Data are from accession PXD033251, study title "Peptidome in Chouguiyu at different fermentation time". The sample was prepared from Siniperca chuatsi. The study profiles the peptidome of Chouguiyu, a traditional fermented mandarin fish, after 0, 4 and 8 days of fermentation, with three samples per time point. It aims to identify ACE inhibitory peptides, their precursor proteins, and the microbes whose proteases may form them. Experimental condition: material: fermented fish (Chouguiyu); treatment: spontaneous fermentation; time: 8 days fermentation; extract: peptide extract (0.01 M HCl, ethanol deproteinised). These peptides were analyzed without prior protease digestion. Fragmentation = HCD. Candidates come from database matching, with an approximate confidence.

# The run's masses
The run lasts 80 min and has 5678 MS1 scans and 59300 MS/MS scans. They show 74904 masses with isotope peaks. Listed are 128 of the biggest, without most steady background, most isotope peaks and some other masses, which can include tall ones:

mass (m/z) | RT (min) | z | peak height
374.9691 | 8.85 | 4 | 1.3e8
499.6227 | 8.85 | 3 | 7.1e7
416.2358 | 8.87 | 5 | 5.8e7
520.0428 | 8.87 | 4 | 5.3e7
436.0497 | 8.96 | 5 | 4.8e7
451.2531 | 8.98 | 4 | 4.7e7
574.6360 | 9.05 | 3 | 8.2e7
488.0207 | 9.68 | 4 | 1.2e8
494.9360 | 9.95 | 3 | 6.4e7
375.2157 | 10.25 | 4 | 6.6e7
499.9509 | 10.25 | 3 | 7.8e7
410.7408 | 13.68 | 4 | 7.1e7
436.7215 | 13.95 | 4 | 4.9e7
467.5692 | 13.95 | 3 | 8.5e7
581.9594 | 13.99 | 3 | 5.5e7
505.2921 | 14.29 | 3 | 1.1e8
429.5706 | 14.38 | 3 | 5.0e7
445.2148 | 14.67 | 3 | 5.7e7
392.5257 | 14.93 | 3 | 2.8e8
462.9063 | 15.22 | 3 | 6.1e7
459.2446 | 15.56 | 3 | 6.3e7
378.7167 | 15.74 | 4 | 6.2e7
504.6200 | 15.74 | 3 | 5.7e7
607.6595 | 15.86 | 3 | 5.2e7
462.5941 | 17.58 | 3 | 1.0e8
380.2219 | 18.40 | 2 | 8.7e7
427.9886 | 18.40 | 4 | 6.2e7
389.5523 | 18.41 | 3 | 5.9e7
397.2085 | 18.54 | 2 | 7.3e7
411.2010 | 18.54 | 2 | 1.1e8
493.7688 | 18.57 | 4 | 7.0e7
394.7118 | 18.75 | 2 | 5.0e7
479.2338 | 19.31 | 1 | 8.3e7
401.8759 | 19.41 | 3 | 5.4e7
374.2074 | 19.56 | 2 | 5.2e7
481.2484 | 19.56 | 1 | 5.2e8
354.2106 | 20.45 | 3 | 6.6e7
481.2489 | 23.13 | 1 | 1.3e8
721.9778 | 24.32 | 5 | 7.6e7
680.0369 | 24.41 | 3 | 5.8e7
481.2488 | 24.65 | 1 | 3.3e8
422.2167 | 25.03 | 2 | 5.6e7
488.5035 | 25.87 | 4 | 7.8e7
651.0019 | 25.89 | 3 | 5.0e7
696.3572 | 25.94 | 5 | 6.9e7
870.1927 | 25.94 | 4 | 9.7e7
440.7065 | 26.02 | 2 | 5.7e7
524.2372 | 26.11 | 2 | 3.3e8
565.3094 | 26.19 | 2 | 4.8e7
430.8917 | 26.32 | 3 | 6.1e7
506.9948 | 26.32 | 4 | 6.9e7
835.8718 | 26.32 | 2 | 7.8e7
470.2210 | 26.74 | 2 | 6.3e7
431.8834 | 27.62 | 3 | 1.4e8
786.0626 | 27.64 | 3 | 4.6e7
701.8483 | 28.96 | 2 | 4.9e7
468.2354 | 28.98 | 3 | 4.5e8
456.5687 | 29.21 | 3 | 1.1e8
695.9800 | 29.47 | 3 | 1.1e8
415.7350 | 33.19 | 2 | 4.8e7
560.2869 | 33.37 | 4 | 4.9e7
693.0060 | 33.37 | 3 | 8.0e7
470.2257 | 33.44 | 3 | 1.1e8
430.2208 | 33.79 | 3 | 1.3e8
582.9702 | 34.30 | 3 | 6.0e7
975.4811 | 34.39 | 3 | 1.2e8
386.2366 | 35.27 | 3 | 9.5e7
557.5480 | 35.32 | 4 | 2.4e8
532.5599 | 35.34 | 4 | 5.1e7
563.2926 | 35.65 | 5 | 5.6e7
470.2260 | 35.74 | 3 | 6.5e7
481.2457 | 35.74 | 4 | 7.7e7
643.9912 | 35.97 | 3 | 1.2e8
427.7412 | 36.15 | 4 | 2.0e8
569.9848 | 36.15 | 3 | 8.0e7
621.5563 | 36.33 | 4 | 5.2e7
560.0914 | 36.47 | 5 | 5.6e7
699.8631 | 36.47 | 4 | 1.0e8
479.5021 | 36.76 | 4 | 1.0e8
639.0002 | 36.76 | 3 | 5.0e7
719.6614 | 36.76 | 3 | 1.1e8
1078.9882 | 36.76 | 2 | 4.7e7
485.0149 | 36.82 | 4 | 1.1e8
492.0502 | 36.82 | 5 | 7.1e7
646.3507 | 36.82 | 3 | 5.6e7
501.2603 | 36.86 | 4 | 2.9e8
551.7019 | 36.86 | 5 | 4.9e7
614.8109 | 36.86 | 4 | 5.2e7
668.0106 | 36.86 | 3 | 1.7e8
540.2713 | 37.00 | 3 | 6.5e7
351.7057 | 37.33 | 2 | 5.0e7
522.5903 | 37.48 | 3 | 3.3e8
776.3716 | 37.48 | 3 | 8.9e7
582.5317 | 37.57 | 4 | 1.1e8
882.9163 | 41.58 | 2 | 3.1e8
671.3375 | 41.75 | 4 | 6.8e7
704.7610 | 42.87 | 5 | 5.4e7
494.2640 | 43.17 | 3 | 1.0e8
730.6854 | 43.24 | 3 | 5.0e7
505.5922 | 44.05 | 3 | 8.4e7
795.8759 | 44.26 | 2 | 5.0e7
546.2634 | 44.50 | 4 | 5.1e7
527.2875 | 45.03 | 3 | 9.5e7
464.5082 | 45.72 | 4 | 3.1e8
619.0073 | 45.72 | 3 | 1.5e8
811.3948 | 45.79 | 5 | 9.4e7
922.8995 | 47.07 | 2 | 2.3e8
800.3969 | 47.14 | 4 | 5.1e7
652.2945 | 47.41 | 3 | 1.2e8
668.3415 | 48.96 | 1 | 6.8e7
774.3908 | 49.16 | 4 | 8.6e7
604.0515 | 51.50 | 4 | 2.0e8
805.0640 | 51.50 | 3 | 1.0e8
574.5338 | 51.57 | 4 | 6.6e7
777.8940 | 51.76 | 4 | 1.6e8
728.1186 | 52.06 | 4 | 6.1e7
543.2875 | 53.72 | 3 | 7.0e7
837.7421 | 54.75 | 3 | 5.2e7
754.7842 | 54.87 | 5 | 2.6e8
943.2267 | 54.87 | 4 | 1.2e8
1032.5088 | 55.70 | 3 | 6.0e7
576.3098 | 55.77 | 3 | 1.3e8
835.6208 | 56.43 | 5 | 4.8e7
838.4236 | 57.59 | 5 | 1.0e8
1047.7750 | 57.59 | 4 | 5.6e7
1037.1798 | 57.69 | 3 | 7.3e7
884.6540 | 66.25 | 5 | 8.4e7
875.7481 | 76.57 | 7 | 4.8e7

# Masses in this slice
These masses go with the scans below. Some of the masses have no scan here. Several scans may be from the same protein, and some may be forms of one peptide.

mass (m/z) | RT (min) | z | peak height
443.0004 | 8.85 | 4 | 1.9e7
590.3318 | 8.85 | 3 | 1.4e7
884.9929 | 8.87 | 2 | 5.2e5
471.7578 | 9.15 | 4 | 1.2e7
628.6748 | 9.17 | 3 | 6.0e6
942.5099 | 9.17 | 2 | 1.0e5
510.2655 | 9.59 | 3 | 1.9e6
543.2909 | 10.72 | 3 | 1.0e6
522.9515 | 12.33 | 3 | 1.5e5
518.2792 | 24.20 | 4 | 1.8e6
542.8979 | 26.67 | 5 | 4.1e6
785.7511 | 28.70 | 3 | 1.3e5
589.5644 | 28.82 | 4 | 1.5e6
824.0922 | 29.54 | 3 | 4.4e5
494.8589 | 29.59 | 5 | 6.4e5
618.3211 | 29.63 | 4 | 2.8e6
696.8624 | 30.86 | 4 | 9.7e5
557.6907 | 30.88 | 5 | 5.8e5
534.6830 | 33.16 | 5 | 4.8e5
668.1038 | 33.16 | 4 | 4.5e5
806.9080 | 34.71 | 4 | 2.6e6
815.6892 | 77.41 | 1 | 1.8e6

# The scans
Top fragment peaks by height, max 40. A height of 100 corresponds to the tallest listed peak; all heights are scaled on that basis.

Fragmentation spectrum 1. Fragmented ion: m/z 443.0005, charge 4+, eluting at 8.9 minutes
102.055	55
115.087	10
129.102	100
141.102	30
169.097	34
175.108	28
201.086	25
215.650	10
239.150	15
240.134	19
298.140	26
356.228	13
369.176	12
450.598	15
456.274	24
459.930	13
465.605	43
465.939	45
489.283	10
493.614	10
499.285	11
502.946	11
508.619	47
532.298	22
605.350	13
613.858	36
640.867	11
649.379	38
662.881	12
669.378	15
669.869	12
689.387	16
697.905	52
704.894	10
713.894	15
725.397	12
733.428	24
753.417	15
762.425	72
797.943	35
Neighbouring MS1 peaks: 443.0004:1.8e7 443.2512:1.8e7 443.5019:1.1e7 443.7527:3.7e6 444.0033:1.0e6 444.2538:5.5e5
Proposed peptide: KQVKKEVKEEPAEAVG
Confidence in the match: fairly high
Source protein: Troponin I (B9VJM2, Siniperca chuatsi)
Assignments:
102.055	55	imm(E)
115.087	10	n/a
129.102	100	n/a
141.102	30	internal PA-CO
169.097	34	internal PA
175.108	28	y2
201.086	25	internal AE
215.650	10	n/a
239.150	15	b2-H2O
240.134	19	b2-NH3
298.140	26	internal EPA
356.228	13	b3
369.176	12	internal PAEA
450.598	15	n/a
456.274	24	n/a
459.930	13	n/a
465.605	43	b12^3
465.939	45	b12^3+i
489.283	10	n/a
493.614	10	n/a
499.285	11	n/a
502.946	11	n/a
508.619	47	b13^3
532.298	22	b14^3
605.350	13	b10-NH3^2
613.858	36	b10^2
640.867	11	n/a
649.379	38	n/a
662.881	12	n/a
669.378	15	n/a
669.869	12	n/a
689.387	16	b12-NH3^2
697.905	52	b12^2
704.894	10	n/a
713.894	15	n/a
725.397	12	n/a
733.428	24	n/a
753.417	15	b13-H2O^2
762.425	72	b13^2
797.943	35	b14^2

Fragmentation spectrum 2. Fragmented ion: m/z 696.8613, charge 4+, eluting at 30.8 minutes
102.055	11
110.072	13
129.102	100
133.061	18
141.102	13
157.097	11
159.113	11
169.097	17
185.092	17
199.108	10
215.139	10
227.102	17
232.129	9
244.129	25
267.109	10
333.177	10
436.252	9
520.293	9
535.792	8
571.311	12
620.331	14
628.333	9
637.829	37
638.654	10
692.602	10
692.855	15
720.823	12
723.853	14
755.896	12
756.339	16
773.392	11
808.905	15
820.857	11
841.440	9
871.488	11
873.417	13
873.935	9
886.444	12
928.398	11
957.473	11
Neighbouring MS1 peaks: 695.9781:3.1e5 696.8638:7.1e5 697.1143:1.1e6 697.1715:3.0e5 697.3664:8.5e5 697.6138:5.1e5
Proposed peptide: KKEVKEEPAEAVGDWRKNIEDKAD
Confidence in the match: fairly high
Source protein: Troponin I (B9VJM2, Siniperca chuatsi)
Assignments:
102.055	11	imm(E)
110.072	13	n/a
129.102	100	b2^2
133.061	18	n/a
141.102	13	internal PA-CO
157.097	11	internal VG
159.113	11	n/a
169.097	17	internal PA
185.092	17	n/a
199.108	10	internal EP-CO
215.139	10	n/a
227.102	17	internal EP
232.129	9	n/a
244.129	25	internal DK
267.109	10	n/a
333.177	10	y3
436.252	9	b7^2
520.293	9	b9^2
535.792	8	n/a
571.311	12	n/a
620.331	14	b11^2
628.333	9	n/a
637.829	37	y10^2
638.654	10	y17^3
692.602	10	precursor-NH3^4
692.855	15	precursor-NH3^4+i
720.823	12	n/a
723.853	14	y12^2
755.896	12	b14^2
756.339	16	n/a
773.392	11	y13^2
808.905	15	y14^2
820.857	11	n/a
841.440	9	n/a
871.488	11	b7
873.417	13	y15^2
873.935	9	n/a
886.444	12	n/a
928.398	11	n/a
957.473	11	y17^2

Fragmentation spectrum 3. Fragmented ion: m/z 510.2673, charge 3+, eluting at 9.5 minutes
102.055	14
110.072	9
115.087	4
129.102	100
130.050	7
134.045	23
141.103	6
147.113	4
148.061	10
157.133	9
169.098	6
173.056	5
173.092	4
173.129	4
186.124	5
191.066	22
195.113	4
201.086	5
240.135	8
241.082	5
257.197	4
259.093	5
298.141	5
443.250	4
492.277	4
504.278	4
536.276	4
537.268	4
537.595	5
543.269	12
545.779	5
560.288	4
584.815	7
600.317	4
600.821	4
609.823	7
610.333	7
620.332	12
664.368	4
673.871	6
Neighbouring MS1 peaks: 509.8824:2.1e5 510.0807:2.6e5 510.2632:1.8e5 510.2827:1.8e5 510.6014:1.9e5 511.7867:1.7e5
Proposed peptide: KKEVKEEPAEAVGD
Confidence in the match: fairly high
Source protein: Troponin I (B9VJM2, Siniperca chuatsi)
Assignments:
102.055	14	imm(E)
110.072	9	n/a
115.087	4	n/a
129.102	100	b2^2
130.050	7	n/a
134.045	23	y1
141.103	6	internal PA-CO
147.113	4	n/a
148.061	10	n/a
157.133	9	n/a
169.098	6	internal PA
173.056	5	y2-H2O
173.092	4	internal AE-CO
173.129	4	n/a
186.124	5	n/a
191.066	22	y2
195.113	4	n/a
201.086	5	internal AE
240.135	8	n/a
241.082	5	internal EE-H2O
257.197	4	b2
259.093	5	internal EE
298.141	5	internal EPA
443.250	4	n/a
492.277	4	n/a
504.278	4	n/a
536.276	4	n/a
537.268	4	n/a
537.595	5	n/a
543.269	12	n/a
545.779	5	n/a
560.288	4	n/a
584.815	7	b10^2
600.317	4	n/a
600.821	4	n/a
609.823	7	n/a
610.333	7	n/a
620.332	12	b11^2
664.368	4	n/a
673.871	6	n/a

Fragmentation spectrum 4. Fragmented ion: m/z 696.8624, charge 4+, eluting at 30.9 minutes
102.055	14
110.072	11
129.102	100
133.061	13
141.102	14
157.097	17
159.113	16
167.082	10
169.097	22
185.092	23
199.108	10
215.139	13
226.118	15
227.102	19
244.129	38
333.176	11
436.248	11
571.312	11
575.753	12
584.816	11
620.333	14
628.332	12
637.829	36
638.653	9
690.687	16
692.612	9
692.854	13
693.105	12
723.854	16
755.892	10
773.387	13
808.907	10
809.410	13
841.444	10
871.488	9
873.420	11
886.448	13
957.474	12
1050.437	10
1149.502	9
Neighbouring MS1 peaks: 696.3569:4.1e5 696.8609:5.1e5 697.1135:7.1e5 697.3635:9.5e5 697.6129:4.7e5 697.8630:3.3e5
The same precursor as scan 2 and at about the same time. Recurring here: that scan's y3, y10^2, y12^2, y13^2, y14^2, y15^2, y17^2 and y17^3.
Proposed peptide: KKEVKEEPAEAVGDWRKNIEDKAD
Confidence in the match: fairly high
Source protein: Troponin I (B9VJM2, Siniperca chuatsi)
Assignments:
102.055	14	imm(E)
110.072	11	n/a
129.102	100	b2^2
133.061	13	n/a
141.102	14	internal PA-CO
157.097	17	internal VG
159.113	16	n/a
167.082	10	n/a
169.097	22	internal PA
185.092	23	n/a
199.108	10	internal EP-CO
215.139	13	n/a
226.118	15	n/a
227.102	19	internal EP
244.129	38	internal DK
333.176	11	y3
436.248	11	b7^2
571.312	11	n/a
575.753	12	n/a
584.816	11	b10^2
620.333	14	b11^2
628.332	12	n/a
637.829	36	y10^2
638.653	9	y17^3
690.687	16	n/a
692.612	9	n/a
692.854	13	n/a
693.105	12	n/a
723.854	16	y12^2
755.892	10	b14^2
773.387	13	y13^2
808.907	10	y14^2
809.410	13	y14^2+i
841.444	10	n/a
871.488	9	b7
873.420	11	y15^2
886.448	13	n/a
957.474	12	y17^2
1050.437	10	n/a
1149.502	9	n/a

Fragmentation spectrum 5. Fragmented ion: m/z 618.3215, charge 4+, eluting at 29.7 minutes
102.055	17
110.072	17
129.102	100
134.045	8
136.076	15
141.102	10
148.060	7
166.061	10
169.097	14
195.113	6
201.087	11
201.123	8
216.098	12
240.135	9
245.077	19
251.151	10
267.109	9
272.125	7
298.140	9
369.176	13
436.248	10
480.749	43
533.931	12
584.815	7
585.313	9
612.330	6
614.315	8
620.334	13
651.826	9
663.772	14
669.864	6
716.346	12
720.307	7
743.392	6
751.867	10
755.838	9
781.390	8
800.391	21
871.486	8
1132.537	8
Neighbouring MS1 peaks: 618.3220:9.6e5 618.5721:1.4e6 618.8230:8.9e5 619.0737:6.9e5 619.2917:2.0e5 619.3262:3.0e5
Against scan 2, the neutral mass is about 314.16 Da lighter. The peaks in common include that scan's b2^2, b7, b7^2 and b11^2. Moved by the same mass, divided by the ion's charge: that scan's y10^2 to 480.749 (y7^2 here), y14^2 to 651.826 (y11^2 here), y15^2 to 716.346 (y12^2 here), y17^2 to 800.391 (y14^2 here), y17^3 to 533.931 (y14^3 here).
Proposed peptide: KKEVKEEPAEAVGDWRKNIED
Confidence in the match: high
Source protein: Troponin I (B9VJM2, Siniperca chuatsi)
Assignments:
102.055	17	imm(E)
110.072	17	n/a
129.102	100	b2^2
134.045	8	y1
136.076	15	n/a
141.102	10	internal PA-CO
148.060	7	n/a
166.061	10	n/a
169.097	14	internal PA
195.113	6	n/a
201.087	11	internal AE
201.123	8	n/a
216.098	12	n/a
240.135	9	n/a
245.077	19	y2-H2O
251.151	10	n/a
267.109	9	n/a
272.125	7	internal AEA
298.140	9	internal EPA
369.176	13	internal PAEA
436.248	10	b7^2
480.749	43	y7^2
533.931	12	y14^3
584.815	7	b10^2
585.313	9	b10^2+i
612.330	6	n/a
614.315	8	n/a
620.334	13	b11^2
651.826	9	y11^2
663.772	14	n/a
669.864	6	b12^2
716.346	12	y12^2
720.307	7	n/a
743.392	6	n/a
751.867	10	y13^2
755.838	9	n/a
781.390	8	y20^3
800.391	21	y14^2
871.486	8	b7
1132.537	8	y9

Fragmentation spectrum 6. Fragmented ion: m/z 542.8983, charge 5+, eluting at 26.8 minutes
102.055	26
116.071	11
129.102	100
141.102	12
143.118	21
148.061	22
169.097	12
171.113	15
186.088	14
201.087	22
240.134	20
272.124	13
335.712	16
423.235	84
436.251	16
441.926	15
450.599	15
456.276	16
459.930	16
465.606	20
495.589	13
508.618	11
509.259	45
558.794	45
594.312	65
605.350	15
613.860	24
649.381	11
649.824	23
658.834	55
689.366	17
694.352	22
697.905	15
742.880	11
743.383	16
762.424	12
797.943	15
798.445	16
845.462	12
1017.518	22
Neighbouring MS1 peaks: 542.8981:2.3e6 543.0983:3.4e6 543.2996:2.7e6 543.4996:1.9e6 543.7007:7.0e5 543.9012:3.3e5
Against scan 1, the neutral mass is about 941.48 Da heavier. The peaks in common include that scan's b10^2, b12^2, b12^3, b13^2, b13^3 and b14^2.
Proposed peptide: KQVKKEVKEEPAEAVGDWRKNIE
Confidence in the match: fairly high
Source protein: Troponin I (B9VJM2, Siniperca chuatsi)
Assignments:
102.055	26	imm(E)
116.071	11	n/a
129.102	100	n/a
141.102	12	internal PA-CO
143.118	21	internal AV-CO
148.061	22	y1
169.097	12	internal PA
171.113	15	internal AV
186.088	14	n/a
201.087	22	internal AE
240.134	20	b2-NH3
272.124	13	internal AEA
335.712	16	n/a
423.235	84	y6^2
436.251	16	n/a
441.926	15	b11^3
450.599	15	n/a
456.276	16	n/a
459.930	16	n/a
465.606	20	b12^3
495.589	13	y13^3
508.618	11	b13^3
509.259	45	y8^2
558.794	45	y9^2
594.312	65	y10^2
605.350	15	b10-NH3^2
613.860	24	b10^2
649.381	11	n/a
649.824	23	y11-H2O^2
658.834	55	y11^2
689.366	17	n/a
694.352	22	y12^2
697.905	15	b12^2
742.880	11	y13^2
743.383	16	y13^2+i
762.424	12	b13^2
797.943	15	b14^2
798.445	16	b14^2+i
845.462	12	y6
1017.518	22	y8

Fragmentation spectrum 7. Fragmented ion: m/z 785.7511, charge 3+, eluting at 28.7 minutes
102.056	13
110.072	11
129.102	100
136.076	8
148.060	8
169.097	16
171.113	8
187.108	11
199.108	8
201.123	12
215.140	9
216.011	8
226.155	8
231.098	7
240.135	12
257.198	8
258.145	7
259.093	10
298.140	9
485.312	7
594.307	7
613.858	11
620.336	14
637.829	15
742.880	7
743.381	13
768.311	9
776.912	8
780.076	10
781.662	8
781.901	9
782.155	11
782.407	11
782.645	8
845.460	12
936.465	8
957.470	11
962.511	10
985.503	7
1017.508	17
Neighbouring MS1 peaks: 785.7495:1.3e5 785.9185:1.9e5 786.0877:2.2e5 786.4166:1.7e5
Compared with scan 5, this peptide measures about 115.03 Da lighter. Recurring here: scan 5's b2^2 and b11^2. Moved by the same mass, divided by the ion's charge: that scan's y9 to 1017.508 (y8 here), y11^2 to 594.307 (y10^2 here), y14^2 to 742.880 (y13^2 here).
Proposed peptide: KKEVKEEPAEAVGDWRKNIE
Confidence in the match: fairly high
Source protein: Troponin I (B9VJM2, Siniperca chuatsi)
Assignments:
102.056	13	imm(E)
110.072	11	n/a
129.102	100	b2^2
136.076	8	n/a
148.060	8	y1
169.097	16	internal PA
171.113	8	internal AV
187.108	11	n/a
199.108	8	n/a
201.123	12	n/a
215.140	9	n/a
216.011	8	n/a
226.155	8	n/a
231.098	7	internal EE-CO
240.135	12	internal KE-H2O
257.198	8	b2
258.145	7	internal KE
259.093	10	internal EE
298.140	9	internal EPA
485.312	7	b4
594.307	7	y10^2
613.858	11	n/a
620.336	14	b11^2
637.829	15	n/a
742.880	7	y13^2
743.381	13	n/a
768.311	9	n/a
776.912	8	n/a
780.076	10	precursor-NH3^3
781.662	8	n/a
781.901	9	n/a
782.155	11	n/a
782.407	11	n/a
782.645	8	n/a
845.460	12	y6
936.465	8	n/a
957.470	11	n/a
962.511	10	n/a
985.503	7	y17^2
1017.508	17	y8

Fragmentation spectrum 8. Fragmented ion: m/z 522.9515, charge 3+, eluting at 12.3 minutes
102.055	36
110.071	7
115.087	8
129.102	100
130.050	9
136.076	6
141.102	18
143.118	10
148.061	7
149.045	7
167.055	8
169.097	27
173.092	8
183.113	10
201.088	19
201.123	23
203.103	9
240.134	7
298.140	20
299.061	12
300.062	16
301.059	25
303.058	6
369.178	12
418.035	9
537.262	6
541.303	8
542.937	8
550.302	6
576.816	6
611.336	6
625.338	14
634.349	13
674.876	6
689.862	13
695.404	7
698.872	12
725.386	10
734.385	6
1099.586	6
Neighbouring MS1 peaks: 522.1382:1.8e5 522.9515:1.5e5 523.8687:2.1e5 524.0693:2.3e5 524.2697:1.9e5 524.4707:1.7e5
Proposed peptide: (-17.03)-QVKKEVKEEPAEAV
Confidence in the match: fairly high
Source protein: Troponin I (B9VJM2, Siniperca chuatsi)
Assignments:
102.055	36	imm(E)
110.071	7	n/a
115.087	8	n/a
129.102	100	n/a
130.050	9	n/a
136.076	6	n/a
141.102	18	n/a
143.118	10	n/a
148.061	7	n/a
149.045	7	n/a
167.055	8	n/a
169.097	27	n/a
173.092	8	n/a
183.113	10	a2
201.088	19	n/a
201.123	23	n/a
203.103	9	n/a
240.134	7	n/a
298.140	20	n/a
299.061	12	n/a
300.062	16	n/a
301.059	25	n/a
303.058	6	n/a
369.178	12	n/a
418.035	9	n/a
537.262	6	n/a
541.303	8	b9^2
542.937	8	n/a
550.302	6	n/a
576.816	6	n/a
611.336	6	n/a
625.338	14	b11^2
634.349	13	n/a
674.876	6	n/a
689.862	13	b12^2
695.404	7	b6
698.872	12	n/a
725.386	10	b13^2
734.385	6	n/a
1099.586	6	n/a

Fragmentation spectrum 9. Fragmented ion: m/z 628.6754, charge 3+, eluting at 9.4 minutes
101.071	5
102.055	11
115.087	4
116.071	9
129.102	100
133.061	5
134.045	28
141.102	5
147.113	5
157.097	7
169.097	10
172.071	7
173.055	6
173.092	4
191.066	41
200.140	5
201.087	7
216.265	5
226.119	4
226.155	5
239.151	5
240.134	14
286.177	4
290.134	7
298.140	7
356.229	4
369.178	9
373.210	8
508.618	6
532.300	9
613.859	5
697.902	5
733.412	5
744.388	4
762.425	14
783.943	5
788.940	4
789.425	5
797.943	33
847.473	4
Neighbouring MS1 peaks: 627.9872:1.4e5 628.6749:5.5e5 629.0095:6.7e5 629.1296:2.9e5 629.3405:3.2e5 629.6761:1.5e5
Compared with scan 1, the neutral mass is about 115.03 Da heavier. Shared peaks include that scan's b3, b10^2, b12^2, b13^2 and b14^2. Moved by the same mass: that scan's y2 to 290.134 (y3 here).
Proposed peptide: KQVKKEVKEEPAEAVGD
Confidence in the match: fairly high
Source protein: Troponin I (B9VJM2, Siniperca chuatsi)
Assignments:
101.071	5	imm(Q)
102.055	11	imm(E)
115.087	4	n/a
116.071	9	n/a
129.102	100	internal VG-CO
133.061	5	n/a
134.045	28	y1
141.102	5	internal PA-CO
147.113	5	n/a
157.097	7	internal VG
169.097	10	internal PA
172.071	7	n/a
173.055	6	y2-H2O
173.092	4	internal AE-CO
191.066	41	y2
200.140	5	n/a
201.087	7	internal AE
216.265	5	n/a
226.119	4	n/a
226.155	5	n/a
239.151	5	b2-H2O
240.134	14	b2-NH3
286.177	4	n/a
290.134	7	y3
298.140	7	internal EPA
356.229	4	b3
369.178	9	internal PAEA
373.210	8	n/a
508.618	6	n/a
532.300	9	n/a
613.859	5	b10^2
697.902	5	b12^2
733.412	5	n/a
744.388	4	n/a
762.425	14	b13^2
783.943	5	n/a
788.940	4	b14-H2O^2
789.425	5	b14-NH3^2
797.943	33	b14^2
847.473	4	b15^2

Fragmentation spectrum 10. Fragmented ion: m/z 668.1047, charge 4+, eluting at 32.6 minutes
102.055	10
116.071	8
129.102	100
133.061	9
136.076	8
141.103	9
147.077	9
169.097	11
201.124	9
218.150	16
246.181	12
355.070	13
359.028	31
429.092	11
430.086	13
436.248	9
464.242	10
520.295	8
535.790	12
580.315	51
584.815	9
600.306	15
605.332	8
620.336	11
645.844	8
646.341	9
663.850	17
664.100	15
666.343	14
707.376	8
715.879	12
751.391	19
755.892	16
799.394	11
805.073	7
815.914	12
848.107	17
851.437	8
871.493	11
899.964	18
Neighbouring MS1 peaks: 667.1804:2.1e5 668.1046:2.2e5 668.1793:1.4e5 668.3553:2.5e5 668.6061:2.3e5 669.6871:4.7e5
Against scan 2, the neutral mass is about 115.03 Da lighter. The peaks in common include that scan's b2^2, b7, b7^2, b9^2, b11^2 and b14^2. Shifted by that mass, divided by the ion's charge: scan 2's y3 to 218.150 (y2 here), y10^2 to 580.315 (y9^2 here), y12^2 to 666.343 (y11^2 here), y13^2 to 715.879 (y12^2 here), y14^2 to 751.391 (y13^2 here).
Proposed peptide: KKEVKEEPAEAVGDWRKNIEDKA
Confidence in the match: fairly high
Source protein: Troponin I (B9VJM2, Siniperca chuatsi)
Assignments:
102.055	10	imm(E)
116.071	8	n/a
129.102	100	b2^2
133.061	9	n/a
136.076	8	n/a
141.103	9	internal PA-CO
147.077	9	n/a
169.097	11	internal PA
201.124	9	y2-NH3
218.150	16	y2
246.181	12	n/a
355.070	13	n/a
359.028	31	n/a
429.092	11	n/a
430.086	13	n/a
436.248	9	b7^2
464.242	10	n/a
520.295	8	b9^2
535.790	12	n/a
580.315	51	y9^2
584.815	9	b10^2
600.306	15	y16^3
605.332	8	n/a
620.336	11	b11^2
645.844	8	n/a
646.341	9	n/a
663.850	17	precursor-NH3^4
664.100	15	precursor-NH3^4+i
666.343	14	y11^2
707.376	8	n/a
715.879	12	y12^2
751.391	19	y13^2
755.892	16	b14^2
799.394	11	n/a
805.073	7	y21^3
815.914	12	y14^2
848.107	17	n/a
851.437	8	y15^2
871.493	11	b7
899.964	18	y16^2

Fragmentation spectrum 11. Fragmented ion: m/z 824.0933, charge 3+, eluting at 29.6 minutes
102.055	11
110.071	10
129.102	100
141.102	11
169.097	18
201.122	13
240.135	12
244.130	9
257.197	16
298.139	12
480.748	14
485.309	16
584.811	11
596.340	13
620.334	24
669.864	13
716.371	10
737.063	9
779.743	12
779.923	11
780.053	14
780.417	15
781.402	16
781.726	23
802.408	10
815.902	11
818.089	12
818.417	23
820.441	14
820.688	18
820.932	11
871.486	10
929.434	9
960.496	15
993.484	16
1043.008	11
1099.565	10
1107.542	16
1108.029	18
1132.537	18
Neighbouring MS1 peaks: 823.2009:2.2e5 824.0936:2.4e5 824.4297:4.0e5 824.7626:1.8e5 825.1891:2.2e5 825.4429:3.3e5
The same neutral mass as scan 5, at another charge and at about the same time. Shared peaks include scan 5's b2^2, b7, b10^2, b11^2, b12^2, y7^2 and y9.
Proposed peptide: KKEVKEEPAEAVGDWRKNIED
Confidence in the match: fairly high
Source protein: Troponin I (B9VJM2, Siniperca chuatsi)
Assignments:
102.055	11	imm(E)
110.071	10	n/a
129.102	100	b2^2
141.102	11	internal PA-CO
169.097	18	internal PA
201.122	13	n/a
240.135	12	n/a
244.130	9	n/a
257.197	16	b2
298.139	12	internal EPA
480.748	14	y7^2
485.309	16	b4
584.811	11	b10^2
596.340	13	n/a
620.334	24	b11^2
669.864	13	b12^2
716.371	10	n/a
737.063	9	n/a
779.743	12	n/a
779.923	11	n/a
780.053	14	n/a
780.417	15	n/a
781.402	16	n/a
781.726	23	n/a
802.408	10	n/a
815.902	11	n/a
818.089	12	precursor-H2O^3
818.417	23	precursor-NH3^3
820.441	14	n/a
820.688	18	n/a
820.932	11	n/a
871.486	10	b7
929.434	9	y16^2
960.496	15	y7
993.484	16	y17^2
1043.008	11	y18^2
1099.565	10	n/a
1107.542	16	y19^2
1108.029	18	n/a
1132.537	18	y9

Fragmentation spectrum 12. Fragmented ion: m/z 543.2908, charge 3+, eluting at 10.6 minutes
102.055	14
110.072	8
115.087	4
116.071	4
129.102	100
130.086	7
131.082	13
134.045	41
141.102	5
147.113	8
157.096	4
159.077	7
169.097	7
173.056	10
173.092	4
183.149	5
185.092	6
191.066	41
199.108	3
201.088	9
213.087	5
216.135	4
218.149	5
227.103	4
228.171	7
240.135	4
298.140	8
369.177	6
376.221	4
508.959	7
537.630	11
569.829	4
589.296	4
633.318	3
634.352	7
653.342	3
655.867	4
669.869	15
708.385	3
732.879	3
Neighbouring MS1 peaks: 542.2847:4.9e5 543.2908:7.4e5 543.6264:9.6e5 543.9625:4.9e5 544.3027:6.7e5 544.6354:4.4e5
Compared with scan 3, this peptide measures about 99.07 Da heavier. Shared peaks include that scan's y1 and y2. Moved by the same mass, divided by the ion's charge: scan 3's b10^2 to 634.352 (b11^2 here), b11^2 to 669.869 (b12^2 here).
Proposed peptide: VKKEVKEEPAEAVGD
Confidence in the match: fairly high
Source protein: Troponin I (B9VJM2, Siniperca chuatsi)
Assignments:
102.055	14	imm(E)
110.072	8	n/a
115.087	4	n/a
116.071	4	n/a
129.102	100	n/a
130.086	7	n/a
131.082	13	n/a
134.045	41	y1
141.102	5	n/a
147.113	8	n/a
157.096	4	n/a
159.077	7	n/a
169.097	7	n/a
173.056	10	y2-H2O
173.092	4	n/a
183.149	5	n/a
185.092	6	n/a
191.066	41	y2
199.108	3	n/a
201.088	9	n/a
213.087	5	n/a
216.135	4	n/a
218.149	5	n/a
227.103	4	n/a
228.171	7	b2
240.135	4	n/a
298.140	8	internal EPA
369.177	6	internal PAEA
376.221	4	n/a
508.959	7	n/a
537.630	11	n/a
569.829	4	b10^2
589.296	4	n/a
633.318	3	n/a
634.352	7	b11^2
653.342	3	n/a
655.867	4	n/a
669.869	15	b12^2
708.385	3	n/a
732.879	3	n/a

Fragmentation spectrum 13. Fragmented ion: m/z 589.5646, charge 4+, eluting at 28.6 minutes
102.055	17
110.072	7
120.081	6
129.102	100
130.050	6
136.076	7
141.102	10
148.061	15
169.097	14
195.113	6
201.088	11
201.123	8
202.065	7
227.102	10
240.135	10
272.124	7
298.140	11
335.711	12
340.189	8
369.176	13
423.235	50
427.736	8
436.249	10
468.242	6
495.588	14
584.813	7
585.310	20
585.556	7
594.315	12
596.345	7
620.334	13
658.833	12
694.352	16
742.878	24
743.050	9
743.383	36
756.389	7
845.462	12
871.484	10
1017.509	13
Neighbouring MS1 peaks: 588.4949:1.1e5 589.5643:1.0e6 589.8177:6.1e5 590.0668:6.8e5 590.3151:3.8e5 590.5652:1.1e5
The same neutral mass as scan 7, in a different charge state and at about the same time. Shared peaks include that scan's b2^2, b11^2, y1, y6, y8, y10^2 and y13^2.
Proposed peptide: KKEVKEEPAEAVGDWRKNIE
Confidence in the match: high
Source protein: Troponin I (B9VJM2, Siniperca chuatsi)
Assignments:
102.055	17	imm(E)
110.072	7	n/a
120.081	6	n/a
129.102	100	b2^2
130.050	6	y1-H2O
136.076	7	n/a
141.102	10	internal PA-CO
148.061	15	y1
169.097	14	internal PA
195.113	6	n/a
201.088	11	internal AE
201.123	8	n/a
202.065	7	n/a
227.102	10	internal EP
240.135	10	n/a
272.124	7	internal AEA
298.140	11	internal EPA
335.711	12	n/a
340.189	8	n/a
369.176	13	internal PAEA
423.235	50	y6^2
427.736	8	b7-NH3^2
436.249	10	b7^2
468.242	6	internal PAEAV
495.588	14	y13^3
584.813	7	b10^2
585.310	20	precursor-NH3^4
585.556	7	precursor-NH3^4+i
594.315	12	y10^2
596.345	7	n/a
620.334	13	b11^2
658.833	12	y11^2
694.352	16	y12^2
742.878	24	y13^2
743.050	9	y19^3
743.383	36	y13^2+i
756.389	7	n/a
845.462	12	y6
871.484	10	b7
1017.509	13	y8

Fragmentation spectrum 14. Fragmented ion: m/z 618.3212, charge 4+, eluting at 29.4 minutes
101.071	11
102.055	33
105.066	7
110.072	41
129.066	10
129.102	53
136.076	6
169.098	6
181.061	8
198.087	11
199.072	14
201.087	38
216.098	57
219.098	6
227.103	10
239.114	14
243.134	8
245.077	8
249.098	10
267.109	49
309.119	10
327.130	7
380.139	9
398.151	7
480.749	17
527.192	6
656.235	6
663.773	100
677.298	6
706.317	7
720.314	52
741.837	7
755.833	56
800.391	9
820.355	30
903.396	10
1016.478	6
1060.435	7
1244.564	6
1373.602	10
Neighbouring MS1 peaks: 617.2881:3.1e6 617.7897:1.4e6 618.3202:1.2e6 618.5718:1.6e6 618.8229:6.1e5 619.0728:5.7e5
Same precursor as scan 5 and at about the same time. Shared peaks include scan 5's b2^2, y7^2 and y14^2.
Proposed peptide: KKEVKEEPAEAVGDWRKNIED
Confidence in the match: low
Source protein: Troponin I (B9VJM2, Siniperca chuatsi), if the peptide is right
Assignments:
101.071	11	n/a
102.055	33	imm(E)
105.066	7	n/a
110.072	41	n/a
129.066	10	n/a
129.102	53	b2^2
136.076	6	n/a
169.098	6	n/a
181.061	8	n/a
198.087	11	n/a
199.072	14	n/a
201.087	38	n/a
216.098	57	n/a
219.098	6	n/a
227.103	10	n/a
239.114	14	n/a
243.134	8	n/a
245.077	8	y2-H2O
249.098	10	n/a
267.109	49	n/a
309.119	10	n/a
327.130	7	n/a
380.139	9	n/a
398.151	7	n/a
480.749	17	y7^2
527.192	6	n/a
656.235	6	n/a
663.773	100	n/a
677.298	6	n/a
706.317	7	n/a
720.314	52	n/a
741.837	7	n/a
755.833	56	n/a
800.391	9	y14^2
820.355	30	n/a
903.396	10	n/a
1016.478	6	n/a
1060.435	7	n/a
1244.564	6	n/a
1373.602	10	n/a

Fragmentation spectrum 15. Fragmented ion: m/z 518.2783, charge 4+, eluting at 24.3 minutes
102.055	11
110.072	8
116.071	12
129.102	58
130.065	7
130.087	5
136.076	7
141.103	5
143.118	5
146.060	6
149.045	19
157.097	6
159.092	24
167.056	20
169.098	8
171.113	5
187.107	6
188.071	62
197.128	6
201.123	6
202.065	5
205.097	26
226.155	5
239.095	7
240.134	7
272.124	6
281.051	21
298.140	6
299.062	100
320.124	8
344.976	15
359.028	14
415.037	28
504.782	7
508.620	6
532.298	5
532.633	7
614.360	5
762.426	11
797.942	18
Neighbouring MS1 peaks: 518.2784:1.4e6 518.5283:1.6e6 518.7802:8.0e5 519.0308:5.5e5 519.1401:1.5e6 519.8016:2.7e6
Compared with scan 9, this peptide measures about 186.08 Da heavier. Recurring here: scan 9's b13^2 and b14^2. Shifted by that mass: that scan's y1 to 320.124 (y2 here).
Proposed peptide: KQVKKEVKEEPAEAVGDW
Confidence in the match: low
Source protein: Troponin I (B9VJM2, Siniperca chuatsi), if the peptide is right
Assignments:
102.055	11	imm(E)
110.072	8	n/a
116.071	12	n/a
129.102	58	n/a
130.065	7	n/a
130.087	5	n/a
136.076	7	n/a
141.103	5	n/a
143.118	5	n/a
146.060	6	n/a
149.045	19	n/a
157.097	6	n/a
159.092	24	imm(W)
167.056	20	n/a
169.098	8	n/a
171.113	5	n/a
187.107	6	n/a
188.071	62	n/a
197.128	6	n/a
201.123	6	n/a
202.065	5	n/a
205.097	26	y1
226.155	5	n/a
239.095	7	n/a
240.134	7	b2-NH3
272.124	6	n/a
281.051	21	n/a
298.140	6	n/a
299.062	100	n/a
320.124	8	y2
344.976	15	n/a
359.028	14	n/a
415.037	28	n/a
504.782	7	n/a
508.620	6	b13^3
532.298	5	b14^3
532.633	7	b14^3+i
614.360	5	n/a
762.426	11	b13^2
797.942	18	b14^2

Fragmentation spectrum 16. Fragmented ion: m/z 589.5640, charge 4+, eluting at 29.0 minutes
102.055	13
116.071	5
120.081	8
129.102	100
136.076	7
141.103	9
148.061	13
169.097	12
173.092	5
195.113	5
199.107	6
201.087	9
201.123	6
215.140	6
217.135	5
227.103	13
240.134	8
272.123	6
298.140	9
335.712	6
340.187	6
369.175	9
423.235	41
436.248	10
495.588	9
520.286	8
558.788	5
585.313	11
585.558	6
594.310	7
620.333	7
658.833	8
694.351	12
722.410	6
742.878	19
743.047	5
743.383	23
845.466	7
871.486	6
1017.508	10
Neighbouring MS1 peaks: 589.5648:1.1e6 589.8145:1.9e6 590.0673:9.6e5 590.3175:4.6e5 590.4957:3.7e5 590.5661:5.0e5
The same precursor as scan 13 and at about the same time. The peaks in common include that scan's y6^2, y8, y10^2, y11^2, y12^2, y13^2, y13^3 and y19^3.
Proposed peptide: KKEVKEEPAEAVGDWRKNIE
Confidence in the match: high
Source protein: Troponin I (B9VJM2, Siniperca chuatsi)
Assignments:
102.055	13	imm(E)
116.071	5	n/a
120.081	8	n/a
129.102	100	b2^2
136.076	7	n/a
141.103	9	internal PA-CO
148.061	13	y1
169.097	12	internal PA
173.092	5	internal AE-CO
195.113	5	n/a
199.107	6	internal EP-CO
201.087	9	internal AE
201.123	6	n/a
215.140	6	n/a
217.135	5	n/a
227.103	13	internal EP
240.134	8	n/a
272.123	6	internal AEA
298.140	9	internal EPA
335.712	6	n/a
340.187	6	n/a
369.175	9	internal PAEA
423.235	41	y6^2
436.248	10	b7^2
495.588	9	y13^3
520.286	8	b9^2
558.788	5	y9^2
585.313	11	precursor-NH3^4
585.558	6	n/a
594.310	7	y10^2
620.333	7	b11^2
658.833	8	y11^2
694.351	12	y12^2
722.410	6	n/a
742.878	19	y13^2
743.047	5	y19^3
743.383	23	y13^2+i
845.466	7	y6
871.486	6	b7
1017.508	10	y8

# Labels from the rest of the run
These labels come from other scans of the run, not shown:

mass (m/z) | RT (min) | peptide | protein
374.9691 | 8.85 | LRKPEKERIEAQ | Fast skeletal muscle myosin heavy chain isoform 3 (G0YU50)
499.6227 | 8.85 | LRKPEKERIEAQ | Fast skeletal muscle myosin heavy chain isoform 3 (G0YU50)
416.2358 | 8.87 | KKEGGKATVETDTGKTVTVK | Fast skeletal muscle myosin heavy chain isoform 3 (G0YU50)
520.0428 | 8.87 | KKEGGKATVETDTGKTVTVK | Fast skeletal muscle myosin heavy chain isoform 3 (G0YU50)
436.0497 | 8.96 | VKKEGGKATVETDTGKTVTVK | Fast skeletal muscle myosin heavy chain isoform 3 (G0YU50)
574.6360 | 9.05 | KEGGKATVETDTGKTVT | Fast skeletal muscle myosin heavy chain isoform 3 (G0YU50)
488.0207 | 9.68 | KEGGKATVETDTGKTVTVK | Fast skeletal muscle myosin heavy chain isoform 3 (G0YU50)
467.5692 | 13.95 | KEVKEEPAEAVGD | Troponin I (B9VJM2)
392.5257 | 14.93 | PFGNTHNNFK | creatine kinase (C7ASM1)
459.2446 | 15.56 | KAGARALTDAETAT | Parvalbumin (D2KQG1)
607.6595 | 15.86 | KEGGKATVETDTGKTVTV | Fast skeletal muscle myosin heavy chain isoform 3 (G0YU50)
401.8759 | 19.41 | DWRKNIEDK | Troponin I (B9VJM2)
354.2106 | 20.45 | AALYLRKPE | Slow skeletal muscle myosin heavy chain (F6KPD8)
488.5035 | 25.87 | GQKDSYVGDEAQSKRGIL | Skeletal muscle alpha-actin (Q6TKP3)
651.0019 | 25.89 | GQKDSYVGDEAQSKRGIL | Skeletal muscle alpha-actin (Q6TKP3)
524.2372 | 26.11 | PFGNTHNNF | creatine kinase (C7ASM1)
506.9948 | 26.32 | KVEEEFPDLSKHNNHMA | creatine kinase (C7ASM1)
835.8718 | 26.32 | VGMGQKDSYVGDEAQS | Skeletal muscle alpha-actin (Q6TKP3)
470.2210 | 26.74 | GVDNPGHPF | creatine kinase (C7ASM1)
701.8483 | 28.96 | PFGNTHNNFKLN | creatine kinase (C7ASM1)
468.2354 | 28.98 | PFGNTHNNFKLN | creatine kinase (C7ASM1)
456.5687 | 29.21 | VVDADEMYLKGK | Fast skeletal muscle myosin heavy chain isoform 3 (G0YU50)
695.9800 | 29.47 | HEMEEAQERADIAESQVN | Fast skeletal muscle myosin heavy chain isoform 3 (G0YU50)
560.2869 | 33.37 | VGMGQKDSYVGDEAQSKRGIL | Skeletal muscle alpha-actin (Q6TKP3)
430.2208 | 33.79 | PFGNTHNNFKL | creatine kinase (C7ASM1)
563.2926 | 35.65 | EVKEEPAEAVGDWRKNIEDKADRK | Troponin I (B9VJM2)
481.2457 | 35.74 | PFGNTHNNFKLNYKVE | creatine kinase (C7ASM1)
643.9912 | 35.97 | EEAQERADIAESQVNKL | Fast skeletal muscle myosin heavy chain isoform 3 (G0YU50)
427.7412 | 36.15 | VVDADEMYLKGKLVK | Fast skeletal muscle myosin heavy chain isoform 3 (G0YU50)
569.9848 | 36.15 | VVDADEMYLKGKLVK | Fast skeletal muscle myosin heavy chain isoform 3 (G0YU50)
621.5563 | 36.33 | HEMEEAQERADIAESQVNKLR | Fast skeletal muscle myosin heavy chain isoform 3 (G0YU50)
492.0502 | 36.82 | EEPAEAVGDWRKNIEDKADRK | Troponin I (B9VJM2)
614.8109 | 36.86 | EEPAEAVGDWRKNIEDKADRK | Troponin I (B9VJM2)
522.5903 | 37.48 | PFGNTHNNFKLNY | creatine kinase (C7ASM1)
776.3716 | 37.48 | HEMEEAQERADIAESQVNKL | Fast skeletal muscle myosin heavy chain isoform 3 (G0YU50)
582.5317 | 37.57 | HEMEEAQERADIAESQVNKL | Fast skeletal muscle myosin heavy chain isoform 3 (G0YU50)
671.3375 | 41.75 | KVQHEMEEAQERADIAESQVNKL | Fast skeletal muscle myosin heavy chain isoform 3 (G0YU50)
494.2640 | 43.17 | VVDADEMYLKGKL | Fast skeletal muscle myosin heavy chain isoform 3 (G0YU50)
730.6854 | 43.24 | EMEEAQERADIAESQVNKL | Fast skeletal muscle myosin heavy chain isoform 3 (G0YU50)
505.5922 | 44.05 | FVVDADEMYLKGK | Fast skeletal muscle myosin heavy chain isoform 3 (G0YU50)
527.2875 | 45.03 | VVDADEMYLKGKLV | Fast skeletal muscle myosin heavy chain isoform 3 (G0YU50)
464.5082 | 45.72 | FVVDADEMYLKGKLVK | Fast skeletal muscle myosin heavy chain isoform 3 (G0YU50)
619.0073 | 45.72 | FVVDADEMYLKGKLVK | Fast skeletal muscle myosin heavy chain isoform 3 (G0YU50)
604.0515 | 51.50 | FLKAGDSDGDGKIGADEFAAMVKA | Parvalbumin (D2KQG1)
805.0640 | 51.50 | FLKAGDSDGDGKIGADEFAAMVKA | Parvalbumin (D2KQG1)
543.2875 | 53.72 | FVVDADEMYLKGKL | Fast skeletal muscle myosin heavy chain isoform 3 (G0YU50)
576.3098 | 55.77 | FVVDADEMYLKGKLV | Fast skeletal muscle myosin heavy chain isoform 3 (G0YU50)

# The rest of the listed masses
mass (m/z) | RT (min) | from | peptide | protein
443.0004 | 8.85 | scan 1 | KQVKKEVKEEPAEAVG | Troponin I (B9VJM2)
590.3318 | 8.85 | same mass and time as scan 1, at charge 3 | KQVKKEVKEEPAEAVG | Troponin I (B9VJM2)
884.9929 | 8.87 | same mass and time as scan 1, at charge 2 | KQVKKEVKEEPAEAVG | Troponin I (B9VJM2)
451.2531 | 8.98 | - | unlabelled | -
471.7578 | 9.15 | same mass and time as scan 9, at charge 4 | KQVKKEVKEEPAEAVGD | Troponin I (B9VJM2)
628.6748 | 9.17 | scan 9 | KQVKKEVKEEPAEAVGD | Troponin I (B9VJM2)
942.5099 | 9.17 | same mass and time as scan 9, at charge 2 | KQVKKEVKEEPAEAVGD | Troponin I (B9VJM2)
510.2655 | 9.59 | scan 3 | KKEVKEEPAEAVGD | Troponin I (B9VJM2)
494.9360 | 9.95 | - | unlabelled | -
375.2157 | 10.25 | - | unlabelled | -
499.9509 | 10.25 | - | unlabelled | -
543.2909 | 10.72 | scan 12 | VKKEVKEEPAEAVGD | Troponin I (B9VJM2)
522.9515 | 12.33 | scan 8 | (-17.03)-QVKKEVKEEPAEAV | Troponin I (B9VJM2)
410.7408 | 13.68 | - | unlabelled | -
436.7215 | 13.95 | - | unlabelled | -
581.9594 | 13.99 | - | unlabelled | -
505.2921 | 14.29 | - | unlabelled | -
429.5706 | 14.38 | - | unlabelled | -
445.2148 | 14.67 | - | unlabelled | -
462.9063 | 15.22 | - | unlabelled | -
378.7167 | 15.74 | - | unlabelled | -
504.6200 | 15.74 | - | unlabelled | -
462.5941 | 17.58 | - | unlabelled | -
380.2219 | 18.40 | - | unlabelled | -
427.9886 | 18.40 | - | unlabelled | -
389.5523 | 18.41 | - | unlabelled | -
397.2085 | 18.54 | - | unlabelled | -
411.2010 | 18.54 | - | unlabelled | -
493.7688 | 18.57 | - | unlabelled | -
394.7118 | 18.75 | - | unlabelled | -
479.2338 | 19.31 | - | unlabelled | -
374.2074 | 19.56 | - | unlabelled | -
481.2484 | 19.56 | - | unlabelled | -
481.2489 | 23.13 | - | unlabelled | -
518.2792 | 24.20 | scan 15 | KQVKKEVKEEPAEAVGDW (uncertain) | Troponin I (B9VJM2), if the peptide is right
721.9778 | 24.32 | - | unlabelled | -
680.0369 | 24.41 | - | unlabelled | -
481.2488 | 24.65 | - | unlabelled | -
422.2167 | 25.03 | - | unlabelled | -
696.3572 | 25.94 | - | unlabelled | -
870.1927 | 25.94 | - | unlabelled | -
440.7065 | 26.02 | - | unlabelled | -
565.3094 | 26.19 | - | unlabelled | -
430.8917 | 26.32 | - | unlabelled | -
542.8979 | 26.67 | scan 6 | KQVKKEVKEEPAEAVGDWRKNIE | Troponin I (B9VJM2)
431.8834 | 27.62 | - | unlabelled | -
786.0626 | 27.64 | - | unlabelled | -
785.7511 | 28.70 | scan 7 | KKEVKEEPAEAVGDWRKNIE | Troponin I (B9VJM2)
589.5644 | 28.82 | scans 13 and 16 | KKEVKEEPAEAVGDWRKNIE | Troponin I (B9VJM2)
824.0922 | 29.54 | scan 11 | KKEVKEEPAEAVGDWRKNIED | Troponin I (B9VJM2)
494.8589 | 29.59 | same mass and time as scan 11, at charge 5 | KKEVKEEPAEAVGDWRKNIED | Troponin I (B9VJM2)
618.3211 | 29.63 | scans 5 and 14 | KKEVKEEPAEAVGDWRKNIED | Troponin I (B9VJM2)
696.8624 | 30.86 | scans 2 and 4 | KKEVKEEPAEAVGDWRKNIEDKAD | Troponin I (B9VJM2)
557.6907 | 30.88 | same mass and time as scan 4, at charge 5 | KKEVKEEPAEAVGDWRKNIEDKAD | Troponin I (B9VJM2)
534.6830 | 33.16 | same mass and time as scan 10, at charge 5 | KKEVKEEPAEAVGDWRKNIEDKA | Troponin I (B9VJM2)
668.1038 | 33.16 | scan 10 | KKEVKEEPAEAVGDWRKNIEDKA | Troponin I (B9VJM2)
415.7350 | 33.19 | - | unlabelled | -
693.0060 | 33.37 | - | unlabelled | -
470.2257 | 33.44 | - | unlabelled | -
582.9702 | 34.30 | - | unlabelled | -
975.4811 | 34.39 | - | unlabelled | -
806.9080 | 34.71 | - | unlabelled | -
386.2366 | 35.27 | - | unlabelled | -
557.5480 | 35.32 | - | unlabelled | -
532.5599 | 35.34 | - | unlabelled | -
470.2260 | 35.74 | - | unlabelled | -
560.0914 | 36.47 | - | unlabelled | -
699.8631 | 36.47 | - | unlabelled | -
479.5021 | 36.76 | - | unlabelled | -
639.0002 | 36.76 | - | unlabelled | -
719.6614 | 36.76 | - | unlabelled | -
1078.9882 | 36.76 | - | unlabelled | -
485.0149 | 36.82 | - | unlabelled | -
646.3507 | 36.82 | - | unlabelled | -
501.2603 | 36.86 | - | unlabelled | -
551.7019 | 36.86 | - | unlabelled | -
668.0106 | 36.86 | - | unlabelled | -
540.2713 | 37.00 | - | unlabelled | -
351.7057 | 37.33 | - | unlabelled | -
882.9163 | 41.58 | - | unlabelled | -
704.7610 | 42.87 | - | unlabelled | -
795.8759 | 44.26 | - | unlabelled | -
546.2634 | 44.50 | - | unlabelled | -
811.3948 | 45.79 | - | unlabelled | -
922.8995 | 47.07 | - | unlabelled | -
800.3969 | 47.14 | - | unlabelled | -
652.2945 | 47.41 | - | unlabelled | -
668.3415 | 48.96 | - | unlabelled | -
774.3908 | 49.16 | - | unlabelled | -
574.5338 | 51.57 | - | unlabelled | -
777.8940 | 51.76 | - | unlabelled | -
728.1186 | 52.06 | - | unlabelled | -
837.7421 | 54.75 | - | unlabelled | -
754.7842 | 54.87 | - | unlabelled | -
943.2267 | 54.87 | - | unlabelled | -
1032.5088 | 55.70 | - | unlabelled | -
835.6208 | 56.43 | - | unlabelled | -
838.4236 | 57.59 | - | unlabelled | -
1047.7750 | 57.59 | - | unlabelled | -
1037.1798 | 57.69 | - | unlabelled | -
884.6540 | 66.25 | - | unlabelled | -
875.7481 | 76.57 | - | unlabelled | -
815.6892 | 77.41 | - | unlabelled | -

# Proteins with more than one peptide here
- Scans 1, 2, 3, 4, 5, 6, 7, 8, 9, 10, 11, 12, 13 and 16: 10 peptides of Troponin I (B9VJM2, Siniperca chuatsi). These scans cover residues 137-163 of its 171 residues. Scans 14 and 15 may belong here too.